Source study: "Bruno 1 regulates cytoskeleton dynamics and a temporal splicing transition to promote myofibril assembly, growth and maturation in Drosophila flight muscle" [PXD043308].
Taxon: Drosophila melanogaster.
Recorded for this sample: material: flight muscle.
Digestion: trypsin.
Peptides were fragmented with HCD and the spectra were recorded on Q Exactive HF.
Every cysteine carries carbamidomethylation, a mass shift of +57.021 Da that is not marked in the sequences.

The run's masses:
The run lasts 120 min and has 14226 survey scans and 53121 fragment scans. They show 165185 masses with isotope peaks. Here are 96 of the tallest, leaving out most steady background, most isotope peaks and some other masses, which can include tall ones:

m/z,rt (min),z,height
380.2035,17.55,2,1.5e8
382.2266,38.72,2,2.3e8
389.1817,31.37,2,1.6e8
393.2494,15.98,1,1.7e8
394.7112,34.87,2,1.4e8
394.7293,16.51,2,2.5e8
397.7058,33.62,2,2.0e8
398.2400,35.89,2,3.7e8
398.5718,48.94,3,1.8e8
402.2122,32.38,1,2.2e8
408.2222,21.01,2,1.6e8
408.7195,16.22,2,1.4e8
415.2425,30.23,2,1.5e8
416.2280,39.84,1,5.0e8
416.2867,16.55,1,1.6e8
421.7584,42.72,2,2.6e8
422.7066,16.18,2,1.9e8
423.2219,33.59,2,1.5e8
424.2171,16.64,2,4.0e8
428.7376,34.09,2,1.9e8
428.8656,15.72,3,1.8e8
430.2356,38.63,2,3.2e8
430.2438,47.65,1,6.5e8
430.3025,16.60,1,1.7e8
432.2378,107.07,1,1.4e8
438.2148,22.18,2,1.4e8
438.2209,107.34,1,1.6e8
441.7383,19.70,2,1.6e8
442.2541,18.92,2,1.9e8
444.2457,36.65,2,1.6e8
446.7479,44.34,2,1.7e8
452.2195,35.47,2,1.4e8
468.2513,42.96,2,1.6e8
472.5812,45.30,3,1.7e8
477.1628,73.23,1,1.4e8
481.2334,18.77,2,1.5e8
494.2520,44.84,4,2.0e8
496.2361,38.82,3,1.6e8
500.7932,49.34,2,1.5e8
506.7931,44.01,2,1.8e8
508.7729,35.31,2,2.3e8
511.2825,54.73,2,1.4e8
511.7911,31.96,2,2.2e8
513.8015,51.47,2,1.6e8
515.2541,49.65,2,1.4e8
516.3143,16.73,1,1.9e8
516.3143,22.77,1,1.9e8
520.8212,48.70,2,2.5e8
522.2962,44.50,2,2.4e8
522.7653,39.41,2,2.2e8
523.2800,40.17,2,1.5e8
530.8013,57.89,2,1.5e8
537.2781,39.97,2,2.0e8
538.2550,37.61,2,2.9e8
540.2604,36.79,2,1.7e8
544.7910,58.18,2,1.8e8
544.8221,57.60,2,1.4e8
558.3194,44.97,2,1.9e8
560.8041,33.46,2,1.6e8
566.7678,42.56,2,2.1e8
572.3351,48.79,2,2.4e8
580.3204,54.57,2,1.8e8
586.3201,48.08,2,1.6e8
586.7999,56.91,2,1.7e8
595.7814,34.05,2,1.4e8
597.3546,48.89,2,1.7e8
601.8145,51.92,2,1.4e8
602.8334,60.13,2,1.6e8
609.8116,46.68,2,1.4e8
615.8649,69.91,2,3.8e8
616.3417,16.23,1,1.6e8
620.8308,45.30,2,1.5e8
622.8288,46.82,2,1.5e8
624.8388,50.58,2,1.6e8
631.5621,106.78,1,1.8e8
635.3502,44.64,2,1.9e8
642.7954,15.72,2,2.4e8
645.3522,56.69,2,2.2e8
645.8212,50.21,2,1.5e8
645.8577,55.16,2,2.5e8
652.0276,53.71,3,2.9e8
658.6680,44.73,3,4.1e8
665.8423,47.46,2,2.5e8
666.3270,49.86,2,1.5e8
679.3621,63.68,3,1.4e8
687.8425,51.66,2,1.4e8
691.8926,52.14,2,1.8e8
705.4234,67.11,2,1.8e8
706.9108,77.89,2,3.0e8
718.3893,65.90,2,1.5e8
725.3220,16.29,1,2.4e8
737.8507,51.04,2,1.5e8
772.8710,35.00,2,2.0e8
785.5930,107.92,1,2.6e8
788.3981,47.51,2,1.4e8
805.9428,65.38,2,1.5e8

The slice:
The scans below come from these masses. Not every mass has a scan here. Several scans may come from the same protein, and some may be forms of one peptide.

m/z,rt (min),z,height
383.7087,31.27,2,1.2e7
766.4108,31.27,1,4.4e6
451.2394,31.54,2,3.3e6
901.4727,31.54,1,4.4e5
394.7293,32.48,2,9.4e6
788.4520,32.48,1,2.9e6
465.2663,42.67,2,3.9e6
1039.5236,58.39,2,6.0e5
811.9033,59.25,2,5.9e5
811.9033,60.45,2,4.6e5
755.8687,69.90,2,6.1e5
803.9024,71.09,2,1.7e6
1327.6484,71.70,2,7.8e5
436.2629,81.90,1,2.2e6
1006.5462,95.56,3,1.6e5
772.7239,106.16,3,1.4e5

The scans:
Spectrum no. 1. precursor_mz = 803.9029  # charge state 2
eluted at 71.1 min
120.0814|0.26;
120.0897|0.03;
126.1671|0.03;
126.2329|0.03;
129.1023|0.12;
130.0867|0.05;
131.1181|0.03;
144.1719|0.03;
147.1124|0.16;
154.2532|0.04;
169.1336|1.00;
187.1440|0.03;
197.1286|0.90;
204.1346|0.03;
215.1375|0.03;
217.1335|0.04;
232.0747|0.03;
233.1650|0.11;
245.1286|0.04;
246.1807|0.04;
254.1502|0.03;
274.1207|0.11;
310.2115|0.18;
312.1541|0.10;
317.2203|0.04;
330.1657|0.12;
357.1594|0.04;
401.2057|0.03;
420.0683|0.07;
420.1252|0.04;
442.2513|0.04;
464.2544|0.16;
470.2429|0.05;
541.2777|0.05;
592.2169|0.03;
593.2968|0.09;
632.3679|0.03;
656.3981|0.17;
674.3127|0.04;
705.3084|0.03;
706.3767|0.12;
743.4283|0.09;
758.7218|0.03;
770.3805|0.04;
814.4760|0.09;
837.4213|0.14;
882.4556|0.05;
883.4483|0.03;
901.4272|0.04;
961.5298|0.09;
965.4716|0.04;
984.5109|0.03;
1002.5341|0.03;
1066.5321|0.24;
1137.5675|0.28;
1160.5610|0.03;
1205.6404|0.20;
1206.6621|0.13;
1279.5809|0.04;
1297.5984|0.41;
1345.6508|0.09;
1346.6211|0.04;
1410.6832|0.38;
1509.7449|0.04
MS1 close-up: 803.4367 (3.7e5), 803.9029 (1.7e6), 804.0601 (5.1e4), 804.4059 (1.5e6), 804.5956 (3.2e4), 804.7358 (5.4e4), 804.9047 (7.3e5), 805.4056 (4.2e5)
Fragment annotation: 129.1023 = y1-H2O; 130.0867 = y1-NH3; 147.1124 = y1; 169.1336 = a2; 197.1286 = b2; 232.0747 = internal CA; 246.1807 = y2; 274.1207 = internal IC; 310.2115 = b3; 312.1541 = internal LES-H2O; 330.1657 = internal LES; 442.2513 = a4; 464.2544 = y4; 470.2429 = b4; 541.2777 = b5; 593.2968 = y5; 706.3767 = y6; 770.3805 = b7; 837.4213 = y7; 901.4272 = b8; 965.4716 = y8; 1066.5321 = y9; 1137.5675 = y10; 1279.5809 = y11-H2O; 1297.5984 = y11; 1410.6832 = y12; 1509.7449 = y13
Call: PVICATQMLESMVK
Confidence in the match: high

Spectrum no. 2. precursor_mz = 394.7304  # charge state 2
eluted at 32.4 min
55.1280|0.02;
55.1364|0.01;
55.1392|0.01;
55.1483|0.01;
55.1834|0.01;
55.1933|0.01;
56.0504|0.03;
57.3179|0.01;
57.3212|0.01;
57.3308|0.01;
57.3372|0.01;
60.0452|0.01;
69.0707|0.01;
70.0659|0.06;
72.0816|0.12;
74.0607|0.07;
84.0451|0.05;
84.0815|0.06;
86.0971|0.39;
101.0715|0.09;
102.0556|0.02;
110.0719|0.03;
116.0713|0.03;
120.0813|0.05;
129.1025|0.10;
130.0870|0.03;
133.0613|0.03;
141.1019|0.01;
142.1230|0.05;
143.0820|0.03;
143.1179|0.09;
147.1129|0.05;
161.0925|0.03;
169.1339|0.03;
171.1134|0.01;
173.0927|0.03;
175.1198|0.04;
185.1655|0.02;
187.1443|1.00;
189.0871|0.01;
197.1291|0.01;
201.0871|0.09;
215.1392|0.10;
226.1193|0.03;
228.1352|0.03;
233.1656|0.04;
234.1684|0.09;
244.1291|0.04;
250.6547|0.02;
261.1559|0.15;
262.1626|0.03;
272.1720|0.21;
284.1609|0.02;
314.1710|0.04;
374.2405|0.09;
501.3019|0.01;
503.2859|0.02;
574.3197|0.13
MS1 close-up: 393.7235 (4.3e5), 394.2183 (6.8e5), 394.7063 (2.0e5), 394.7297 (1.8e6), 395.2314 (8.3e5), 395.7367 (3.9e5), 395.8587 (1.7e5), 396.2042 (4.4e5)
Fragment annotation: 74.0607 = a1; 84.0451 = Imm-E-H2O; 84.0815 = Imm-K-NH3; 86.0971 = Imm-L/I; 102.0556 = Imm-E; 129.1025 = y1-H2O; 130.0870 = y1-NH3; 147.1129 = y1; 173.0927 = internal AE-CO; 187.1443 = a2; 197.1291 = b2-H2O; 201.0871 = internal AE; 215.1392 = b2; 228.1352 = internal LN; 244.1291 = y2-NH3; 261.1559 = y2; 314.1710 = internal IAE; 374.2405 = y3; 503.2859 = y4; 574.3197 = y5
Call: TIAELNK
Confidence in the match: fairly high

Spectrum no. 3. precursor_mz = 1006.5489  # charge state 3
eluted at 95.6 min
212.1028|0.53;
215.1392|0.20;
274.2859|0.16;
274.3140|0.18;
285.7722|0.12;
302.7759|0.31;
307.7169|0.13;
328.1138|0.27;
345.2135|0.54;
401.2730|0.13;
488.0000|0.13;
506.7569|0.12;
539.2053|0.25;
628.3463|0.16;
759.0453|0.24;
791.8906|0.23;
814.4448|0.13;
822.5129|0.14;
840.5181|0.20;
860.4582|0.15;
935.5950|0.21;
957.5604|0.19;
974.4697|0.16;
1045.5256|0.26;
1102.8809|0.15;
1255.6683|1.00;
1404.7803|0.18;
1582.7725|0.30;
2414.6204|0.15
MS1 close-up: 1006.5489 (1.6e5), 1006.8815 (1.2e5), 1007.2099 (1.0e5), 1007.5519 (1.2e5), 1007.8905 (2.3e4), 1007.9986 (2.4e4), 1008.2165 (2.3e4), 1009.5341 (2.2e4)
Fragment annotation: 212.1028 = internal PN; 215.1392 = b2; 328.1138 = internal PDD; 791.8906 = y14^2; 822.5129 = b8-H2O; 840.5181 = b8; 860.4582 = y7; 935.5950 = b9-H2O; 1045.5256 = y9; 1255.6683 = y11; 1582.7725 = y14
Call: TILLSIQALLSAPNPDDPLANDVAELWK
Confidence in the match: low

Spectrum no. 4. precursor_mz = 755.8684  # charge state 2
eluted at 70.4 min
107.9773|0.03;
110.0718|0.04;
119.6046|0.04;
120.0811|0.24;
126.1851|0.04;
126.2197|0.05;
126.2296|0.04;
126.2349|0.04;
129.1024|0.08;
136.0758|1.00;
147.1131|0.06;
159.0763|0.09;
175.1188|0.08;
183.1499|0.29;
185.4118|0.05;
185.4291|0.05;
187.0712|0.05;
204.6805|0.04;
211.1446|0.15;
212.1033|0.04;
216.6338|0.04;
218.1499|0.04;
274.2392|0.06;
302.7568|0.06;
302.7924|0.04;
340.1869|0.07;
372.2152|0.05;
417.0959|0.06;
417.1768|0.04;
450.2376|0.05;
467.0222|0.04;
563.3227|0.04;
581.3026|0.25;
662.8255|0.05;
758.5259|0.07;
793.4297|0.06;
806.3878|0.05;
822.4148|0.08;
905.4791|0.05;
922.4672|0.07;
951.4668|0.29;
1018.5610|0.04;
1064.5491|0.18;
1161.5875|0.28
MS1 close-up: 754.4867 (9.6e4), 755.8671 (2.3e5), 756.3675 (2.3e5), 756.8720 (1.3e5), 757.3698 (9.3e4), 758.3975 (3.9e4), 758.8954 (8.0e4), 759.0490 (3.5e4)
Fragment annotation: 129.1024 = y1-H2O; 136.0758 = Imm-Y; 147.1131 = y1; 159.0763 = a2; 183.1499 = internal PL-CO; 187.0712 = b2; 211.1446 = internal PL; 218.1499 = y2; 340.1869 = internal PLE; 450.2376 = y4; 563.3227 = y5; 581.3026 = y10^2; 822.4148 = y7; 951.4668 = y8; 1064.5491 = y9; 1161.5875 = y10
Call: GEYPLECVLTMAK
Confidence in the match: high

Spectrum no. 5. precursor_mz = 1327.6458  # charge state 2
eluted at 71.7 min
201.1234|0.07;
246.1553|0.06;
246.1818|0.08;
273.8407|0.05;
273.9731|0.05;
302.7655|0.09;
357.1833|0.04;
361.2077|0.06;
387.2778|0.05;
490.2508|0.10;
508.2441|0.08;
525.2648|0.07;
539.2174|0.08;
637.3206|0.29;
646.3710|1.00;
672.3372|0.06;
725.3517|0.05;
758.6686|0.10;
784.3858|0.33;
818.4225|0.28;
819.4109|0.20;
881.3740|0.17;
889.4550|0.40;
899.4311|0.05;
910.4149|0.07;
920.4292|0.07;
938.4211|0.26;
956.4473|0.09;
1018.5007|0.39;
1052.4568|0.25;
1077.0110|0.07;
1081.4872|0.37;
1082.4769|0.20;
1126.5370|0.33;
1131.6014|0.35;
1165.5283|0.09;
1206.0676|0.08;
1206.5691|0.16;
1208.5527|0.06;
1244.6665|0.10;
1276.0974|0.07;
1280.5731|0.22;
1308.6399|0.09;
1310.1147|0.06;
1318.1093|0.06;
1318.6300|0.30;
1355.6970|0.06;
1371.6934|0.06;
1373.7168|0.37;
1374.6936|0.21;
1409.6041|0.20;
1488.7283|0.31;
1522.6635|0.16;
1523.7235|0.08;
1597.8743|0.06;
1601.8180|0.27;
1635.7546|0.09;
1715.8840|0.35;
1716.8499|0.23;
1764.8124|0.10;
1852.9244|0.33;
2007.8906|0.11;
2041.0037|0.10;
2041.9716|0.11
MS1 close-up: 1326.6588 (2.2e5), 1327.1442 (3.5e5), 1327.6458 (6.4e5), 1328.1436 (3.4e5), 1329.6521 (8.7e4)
Fragment annotation: 246.1553 = y2; 357.1833 = b3; 646.3710 = y6; 818.4225 = y8; 889.4550 = y9; 910.4149 = a8; 938.4211 = b8; 1018.5007 = y10; 1052.4568 = b9; 1131.6014 = y11; 1165.5283 = b10; 1206.0676 = y22^2; 1206.5691 = y22^2 M+1; 1244.6665 = y12; 1280.5731 = b11; 1318.1093 = parent-H2O^2; 1318.6300 = parent-NH3^2; 1355.6970 = y13-H2O; 1373.7168 = y13; 1409.6041 = b12; 1488.7283 = y14; 1601.8180 = y15; 1635.7546 = b14; 1715.8840 = y16; 1764.8124 = b15; 1852.9244 = y17; 2007.8906 = b18; 2041.0037 = y19
Call: IENQQGMHNLDEIIEAGDGIMVAR with an M+1 precursor
Confidence in the match: high

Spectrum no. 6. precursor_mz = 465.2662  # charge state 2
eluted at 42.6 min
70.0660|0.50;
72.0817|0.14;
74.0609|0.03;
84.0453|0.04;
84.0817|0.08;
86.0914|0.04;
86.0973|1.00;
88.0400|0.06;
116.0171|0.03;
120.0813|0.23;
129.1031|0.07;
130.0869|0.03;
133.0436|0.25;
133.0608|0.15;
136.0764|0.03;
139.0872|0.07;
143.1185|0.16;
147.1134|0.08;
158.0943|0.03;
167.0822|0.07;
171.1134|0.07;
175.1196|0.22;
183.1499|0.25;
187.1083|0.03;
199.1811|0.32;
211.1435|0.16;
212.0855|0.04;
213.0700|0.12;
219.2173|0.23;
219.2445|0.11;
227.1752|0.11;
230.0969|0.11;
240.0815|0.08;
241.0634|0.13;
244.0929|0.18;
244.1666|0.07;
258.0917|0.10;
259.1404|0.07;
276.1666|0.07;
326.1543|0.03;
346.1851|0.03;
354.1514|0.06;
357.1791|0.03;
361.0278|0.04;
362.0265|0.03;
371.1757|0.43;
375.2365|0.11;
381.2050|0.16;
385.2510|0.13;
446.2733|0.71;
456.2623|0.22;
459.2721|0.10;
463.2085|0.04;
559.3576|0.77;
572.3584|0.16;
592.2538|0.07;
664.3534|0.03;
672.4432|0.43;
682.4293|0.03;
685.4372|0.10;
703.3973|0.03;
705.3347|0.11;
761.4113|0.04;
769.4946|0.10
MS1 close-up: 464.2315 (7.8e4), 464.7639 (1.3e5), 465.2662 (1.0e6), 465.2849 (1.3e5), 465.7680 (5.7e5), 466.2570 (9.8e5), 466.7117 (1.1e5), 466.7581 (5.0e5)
Fragment annotation: 70.0660 = Imm-P; 72.0817 = Imm-V; 74.0609 = Imm-T; 86.0973 = Imm-L/I; 133.0436 = a1; 143.1185 = internal AV-CO; 158.0943 = y1-NH3; 171.1134 = internal AV; 175.1196 = y1; 183.1499 = internal PI-CO; 199.1811 = internal II-CO; 211.1435 = internal PI; 227.1752 = internal II; 230.0969 = a2; 240.0815 = b2-H2O; 258.0917 = b2; 259.1404 = y2-NH3; 276.1666 = y2; 371.1757 = b3; 375.2365 = y3; 385.2510 = y7^2; 446.2733 = y4; 456.2623 = parent-H2O^2; 559.3576 = y5; 672.4432 = y6; 769.4946 = y7
Call: CPIIAVTR
Confidence in the match: high

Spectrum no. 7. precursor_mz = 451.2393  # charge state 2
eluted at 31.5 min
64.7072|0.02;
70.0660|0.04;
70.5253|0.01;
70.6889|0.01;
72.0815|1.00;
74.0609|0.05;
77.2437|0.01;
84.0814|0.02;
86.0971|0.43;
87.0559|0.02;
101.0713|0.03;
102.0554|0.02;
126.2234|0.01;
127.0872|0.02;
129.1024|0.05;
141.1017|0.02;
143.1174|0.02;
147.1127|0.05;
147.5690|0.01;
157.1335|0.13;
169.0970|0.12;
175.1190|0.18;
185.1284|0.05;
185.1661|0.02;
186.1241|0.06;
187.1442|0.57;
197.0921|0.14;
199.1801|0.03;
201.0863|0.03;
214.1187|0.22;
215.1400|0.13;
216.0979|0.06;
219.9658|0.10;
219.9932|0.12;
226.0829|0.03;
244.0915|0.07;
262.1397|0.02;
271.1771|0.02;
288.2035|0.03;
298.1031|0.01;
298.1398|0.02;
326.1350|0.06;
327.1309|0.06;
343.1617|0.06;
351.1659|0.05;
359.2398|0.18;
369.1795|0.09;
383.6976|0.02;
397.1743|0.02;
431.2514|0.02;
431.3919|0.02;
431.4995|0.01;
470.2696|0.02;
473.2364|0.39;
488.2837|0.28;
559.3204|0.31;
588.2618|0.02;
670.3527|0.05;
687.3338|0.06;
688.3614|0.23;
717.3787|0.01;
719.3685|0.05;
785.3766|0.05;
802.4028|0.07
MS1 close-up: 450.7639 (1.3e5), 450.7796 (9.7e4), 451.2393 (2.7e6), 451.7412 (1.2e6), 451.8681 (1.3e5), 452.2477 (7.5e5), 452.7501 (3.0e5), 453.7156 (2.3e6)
Fragment annotation: 72.0815 = Imm-V; 86.0971 = Imm-L/I; 87.0559 = Imm-N; 102.0554 = Imm-E; 157.1335 = internal AI-CO; 175.1190 = y1; 185.1284 = internal AI; 186.1241 = a2; 197.0921 = b2-NH3; 201.0863 = internal EA; 214.1187 = b2; 216.0979 = internal NE-CO; 226.0829 = internal NE-H2O; 244.0915 = internal NE; 271.1771 = y2-NH3; 288.2035 = y2; 326.1350 = b3-NH3; 343.1617 = b3; 359.2398 = y3; 397.1743 = b4-NH3; 470.2696 = y4-H2O; 488.2837 = y4; 559.3204 = y5; 670.3527 = y6-H2O; 688.3614 = y6; 785.3766 = y7-NH3; 802.4028 = y7
Call: VNEAEAIR
Confidence in the match: high

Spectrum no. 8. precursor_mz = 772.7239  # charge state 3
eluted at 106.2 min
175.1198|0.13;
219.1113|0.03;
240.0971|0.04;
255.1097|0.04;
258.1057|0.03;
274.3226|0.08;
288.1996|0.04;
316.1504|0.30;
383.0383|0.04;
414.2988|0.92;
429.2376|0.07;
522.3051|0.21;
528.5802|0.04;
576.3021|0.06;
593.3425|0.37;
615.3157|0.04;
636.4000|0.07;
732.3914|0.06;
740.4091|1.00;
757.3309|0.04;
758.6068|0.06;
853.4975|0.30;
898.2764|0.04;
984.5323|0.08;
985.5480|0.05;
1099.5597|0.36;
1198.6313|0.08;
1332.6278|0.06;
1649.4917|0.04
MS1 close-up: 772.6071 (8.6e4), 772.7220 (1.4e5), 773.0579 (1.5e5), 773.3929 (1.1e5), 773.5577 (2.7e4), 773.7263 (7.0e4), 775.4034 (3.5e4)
Fragment annotation: 175.1198 = y1; 219.1113 = internal FA; 288.1996 = y2; 316.1504 = b3; 429.2376 = b4; 522.3051 = y4; 576.3021 = b5; 593.3425 = y5; 615.3157 = b6-H2O; 732.3914 = b7; 740.4091 = y6; 853.4975 = y7; 984.5323 = y8; 1099.5597 = y9; 1198.6313 = y10; 1332.6278 = b12
Call: SDLLFGVEQEVDMIFASFIR
Confidence in the match: high

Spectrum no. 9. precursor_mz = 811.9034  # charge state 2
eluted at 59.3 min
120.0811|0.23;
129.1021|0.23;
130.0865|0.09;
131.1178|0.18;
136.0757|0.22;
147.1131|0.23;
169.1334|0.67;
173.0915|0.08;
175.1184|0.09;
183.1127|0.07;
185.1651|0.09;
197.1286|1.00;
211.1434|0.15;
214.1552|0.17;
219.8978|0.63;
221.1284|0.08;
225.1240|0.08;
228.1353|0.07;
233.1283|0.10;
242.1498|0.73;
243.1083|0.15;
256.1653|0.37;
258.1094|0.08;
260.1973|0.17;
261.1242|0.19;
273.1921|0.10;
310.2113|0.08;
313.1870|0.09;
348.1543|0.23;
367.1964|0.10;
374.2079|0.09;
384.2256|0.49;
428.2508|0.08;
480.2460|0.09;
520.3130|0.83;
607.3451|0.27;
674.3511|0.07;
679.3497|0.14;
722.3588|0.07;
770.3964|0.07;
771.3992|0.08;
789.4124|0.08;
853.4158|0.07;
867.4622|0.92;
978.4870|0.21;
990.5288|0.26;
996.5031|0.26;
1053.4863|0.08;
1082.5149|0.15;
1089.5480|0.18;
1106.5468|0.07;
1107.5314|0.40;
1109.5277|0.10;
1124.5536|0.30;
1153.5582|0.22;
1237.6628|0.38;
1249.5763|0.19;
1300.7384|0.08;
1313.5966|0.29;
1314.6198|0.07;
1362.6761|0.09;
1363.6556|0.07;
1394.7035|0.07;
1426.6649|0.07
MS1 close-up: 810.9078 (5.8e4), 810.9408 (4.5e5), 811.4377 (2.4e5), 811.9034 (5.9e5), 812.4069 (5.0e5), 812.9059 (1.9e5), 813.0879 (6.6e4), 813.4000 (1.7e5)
Relative to scan 1, this peptide measures about 16.00 Da heavier. Shared peaks include that scan's b2, b3, b7 and y1. Shifted by that mass: scan 1's y4 to 480.2460, y7 to 853.4158, y9 to 1082.5149, y10 to 1153.5582, y11 to 1313.5966.
Fragment annotation: 129.1021 = y1-H2O; 130.0865 = y1-NH3; 147.1131 = y1; 169.1334 = a2; 197.1286 = b2; 310.2113 = b3; 480.2460 = y4; 770.3964 = b7; 789.4124 = y7-CH4SO; 853.4158 = y7; 996.5031 = b9-H2O; 1082.5149 = y9; 1153.5582 = y10; 1313.5966 = y11; 1362.6761 = y12-CH4SO; 1426.6649 = y12
Call: PVICATQMLESM[+15.9949]VK
Confidence in the match: medium
Competing matches: PVICATQM[+15.9949]LESMVK (very low)
The doubt is over which residue is modified.

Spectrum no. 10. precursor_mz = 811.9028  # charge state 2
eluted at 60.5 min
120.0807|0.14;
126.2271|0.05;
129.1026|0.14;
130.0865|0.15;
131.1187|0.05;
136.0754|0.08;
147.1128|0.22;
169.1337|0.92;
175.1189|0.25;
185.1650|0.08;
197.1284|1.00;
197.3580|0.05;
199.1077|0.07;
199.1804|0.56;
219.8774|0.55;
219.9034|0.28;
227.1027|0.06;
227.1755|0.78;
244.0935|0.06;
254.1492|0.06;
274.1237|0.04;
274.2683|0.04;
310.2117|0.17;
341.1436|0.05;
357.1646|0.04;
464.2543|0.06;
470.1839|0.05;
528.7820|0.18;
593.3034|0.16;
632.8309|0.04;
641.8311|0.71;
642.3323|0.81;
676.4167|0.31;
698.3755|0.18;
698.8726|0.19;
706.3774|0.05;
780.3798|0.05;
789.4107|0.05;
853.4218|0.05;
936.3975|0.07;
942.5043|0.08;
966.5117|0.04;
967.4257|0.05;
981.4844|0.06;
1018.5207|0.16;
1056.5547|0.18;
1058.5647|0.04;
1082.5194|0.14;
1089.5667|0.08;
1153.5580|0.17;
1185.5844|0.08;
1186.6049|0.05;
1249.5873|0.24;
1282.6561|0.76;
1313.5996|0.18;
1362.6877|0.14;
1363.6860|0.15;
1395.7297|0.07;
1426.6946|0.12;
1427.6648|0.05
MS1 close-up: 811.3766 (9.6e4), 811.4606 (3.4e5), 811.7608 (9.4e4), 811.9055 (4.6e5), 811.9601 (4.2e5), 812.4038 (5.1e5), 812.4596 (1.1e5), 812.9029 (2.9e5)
Against scan 1, the neutral mass is about 16.00 Da heavier. Recurring here: that scan's b2, b3, y1, y4, y5 and y6. Shifted by that mass: that scan's y7 to 853.4218, y8 to 981.4844, y9 to 1082.5194, y10 to 1153.5580, y11 to 1313.5996.
Fragment annotation: 129.1026 = y1-H2O; 130.0865 = y1-NH3; 147.1128 = y1; 169.1337 = a2; 197.1284 = b2; 310.2117 = b3; 464.2543 = y4; 593.3034 = y5; 642.3323 = b6; 706.3774 = y6; 853.4218 = y7; 966.5117 = b9-CH4SO; 981.4844 = y8; 1018.5207 = y9-CH4SO; 1082.5194 = y9; 1089.5667 = y10-CH4SO; 1153.5580 = y10; 1249.5873 = y11-CH4SO; 1313.5996 = y11; 1426.6946 = y12
Call: PVICATQM[+15.9949]LESMVK
Confidence in the match: high

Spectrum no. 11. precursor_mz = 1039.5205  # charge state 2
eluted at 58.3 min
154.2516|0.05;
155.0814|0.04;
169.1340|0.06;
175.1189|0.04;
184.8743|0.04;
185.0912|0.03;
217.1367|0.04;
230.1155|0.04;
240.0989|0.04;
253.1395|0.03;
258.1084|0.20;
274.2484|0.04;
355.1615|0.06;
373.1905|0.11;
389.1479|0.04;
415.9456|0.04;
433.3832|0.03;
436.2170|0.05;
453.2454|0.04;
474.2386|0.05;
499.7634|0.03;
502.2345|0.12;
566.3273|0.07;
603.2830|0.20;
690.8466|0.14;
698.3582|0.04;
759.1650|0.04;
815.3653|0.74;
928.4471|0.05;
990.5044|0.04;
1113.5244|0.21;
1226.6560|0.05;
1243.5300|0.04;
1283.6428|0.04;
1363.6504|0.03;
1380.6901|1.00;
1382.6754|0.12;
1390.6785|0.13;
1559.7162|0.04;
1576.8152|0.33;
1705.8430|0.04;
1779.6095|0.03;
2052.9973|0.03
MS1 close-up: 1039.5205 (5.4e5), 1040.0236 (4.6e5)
Fragment annotation: 155.0814 = internal PG; 175.1189 = y1; 217.1367 = a2; 230.1155 = internal QE-CO; 240.0989 = internal QE-H2O; 258.1084 = internal QE; 355.1615 = internal QEP; 373.1905 = b3; 389.1479 = internal MQE; 453.2454 = internal PGINA; 474.2386 = y4; 502.2345 = b4; 566.3273 = internal PGINAI; 603.2830 = y5; 690.8466 = y13^2; 698.3582 = b6; 815.3653 = y7; 928.4471 = y8; 1113.5244 = y10; 1283.6428 = y12; 1363.6504 = y13-NH3; 1380.6901 = y13; 1576.8152 = y15; 1705.8430 = y16
Call: LMQEPVPGINAIPDENNAR
Confidence in the match: high

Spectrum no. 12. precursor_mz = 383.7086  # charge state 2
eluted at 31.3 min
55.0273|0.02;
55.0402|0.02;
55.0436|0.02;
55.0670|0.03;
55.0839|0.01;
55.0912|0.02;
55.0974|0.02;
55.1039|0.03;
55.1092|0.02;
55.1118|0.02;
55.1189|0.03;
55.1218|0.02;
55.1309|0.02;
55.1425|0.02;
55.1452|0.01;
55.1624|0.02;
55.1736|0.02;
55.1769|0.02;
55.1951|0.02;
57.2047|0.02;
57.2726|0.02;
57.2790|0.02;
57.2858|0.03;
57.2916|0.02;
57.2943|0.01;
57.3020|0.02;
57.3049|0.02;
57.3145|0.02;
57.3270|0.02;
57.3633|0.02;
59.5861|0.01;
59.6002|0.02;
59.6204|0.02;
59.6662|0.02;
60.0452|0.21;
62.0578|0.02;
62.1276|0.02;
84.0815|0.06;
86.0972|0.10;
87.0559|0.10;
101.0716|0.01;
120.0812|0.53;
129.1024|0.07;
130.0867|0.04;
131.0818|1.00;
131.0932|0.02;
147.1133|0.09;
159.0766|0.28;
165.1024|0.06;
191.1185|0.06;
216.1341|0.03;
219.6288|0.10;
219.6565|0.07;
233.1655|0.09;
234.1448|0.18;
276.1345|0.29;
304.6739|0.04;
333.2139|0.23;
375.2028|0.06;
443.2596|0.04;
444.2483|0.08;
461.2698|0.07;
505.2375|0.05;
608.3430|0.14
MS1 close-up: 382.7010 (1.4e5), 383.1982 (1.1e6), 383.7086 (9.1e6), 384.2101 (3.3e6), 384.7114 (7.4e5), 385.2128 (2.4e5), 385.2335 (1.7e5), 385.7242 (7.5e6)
Fragment annotation: 60.0452 = a1; 84.0815 = Imm-K-NH3; 101.0716 = Imm-Q; 120.0812 = Imm-F; 129.1024 = y1-H2O; 130.0867 = y1-NH3; 131.0818 = a2; 147.1133 = y1; 159.0766 = b2; 216.1341 = y2-H2O; 234.1448 = y2; 276.1345 = internal FQ; 304.6739 = y5^2; 333.2139 = y3; 375.2028 = internal FQV; 443.2596 = y4-H2O; 444.2483 = y4-NH3; 461.2698 = y4; 608.3430 = y5
Call: SAFQVSK
Confidence in the match: high

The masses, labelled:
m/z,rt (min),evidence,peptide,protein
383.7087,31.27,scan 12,SAFQVSK,Pyk
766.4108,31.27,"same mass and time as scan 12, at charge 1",SAFQVSK,Pyk
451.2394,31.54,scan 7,VNEAEAIR,ben
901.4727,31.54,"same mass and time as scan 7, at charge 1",VNEAEAIR,ben
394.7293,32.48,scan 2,TIAELNK,-
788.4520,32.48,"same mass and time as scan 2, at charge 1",TIAELNK,-
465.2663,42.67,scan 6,CPIIAVTR,Pyk
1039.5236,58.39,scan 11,LMQEPVPGINAIPDENNAR,ben
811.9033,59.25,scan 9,PVICATQMLESM[+15.9949]VK (site uncertain),Pyk
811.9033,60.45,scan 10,PVICATQM[+15.9949]LESMVK,Pyk
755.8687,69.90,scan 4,GEYPLECVLTMAK,Pyk
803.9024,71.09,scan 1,PVICATQMLESMVK,Pyk
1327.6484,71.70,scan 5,IENQQGMHNLDEIIEAGDGIMVAR with an M+1 precursor,Pyk
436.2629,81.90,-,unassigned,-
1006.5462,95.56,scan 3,TILLSIQALLSAPNPDDPLANDVAELWK (uncertain),"ben, if the peptide is right"
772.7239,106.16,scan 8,SDLLFGVEQEVDMIFASFIR,Pyk

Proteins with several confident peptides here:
- Scans 1, 4, 5, 6, 8, 9, 10 and 12: 6 peptides of Pyruvate kinase (Pyk, O62619). These scans cover residues 230-249, 274-297, 326-339, 371-383, 439-445 and 450-457 of its 533 residues.
- Scans 7 and 11: 2 peptides of Ubiquitin-conjugating enzyme E2 N (ben, P35128). These scans cover residues 15-33 and 131-138 of its 151 residues. Scan 3 may belong here too.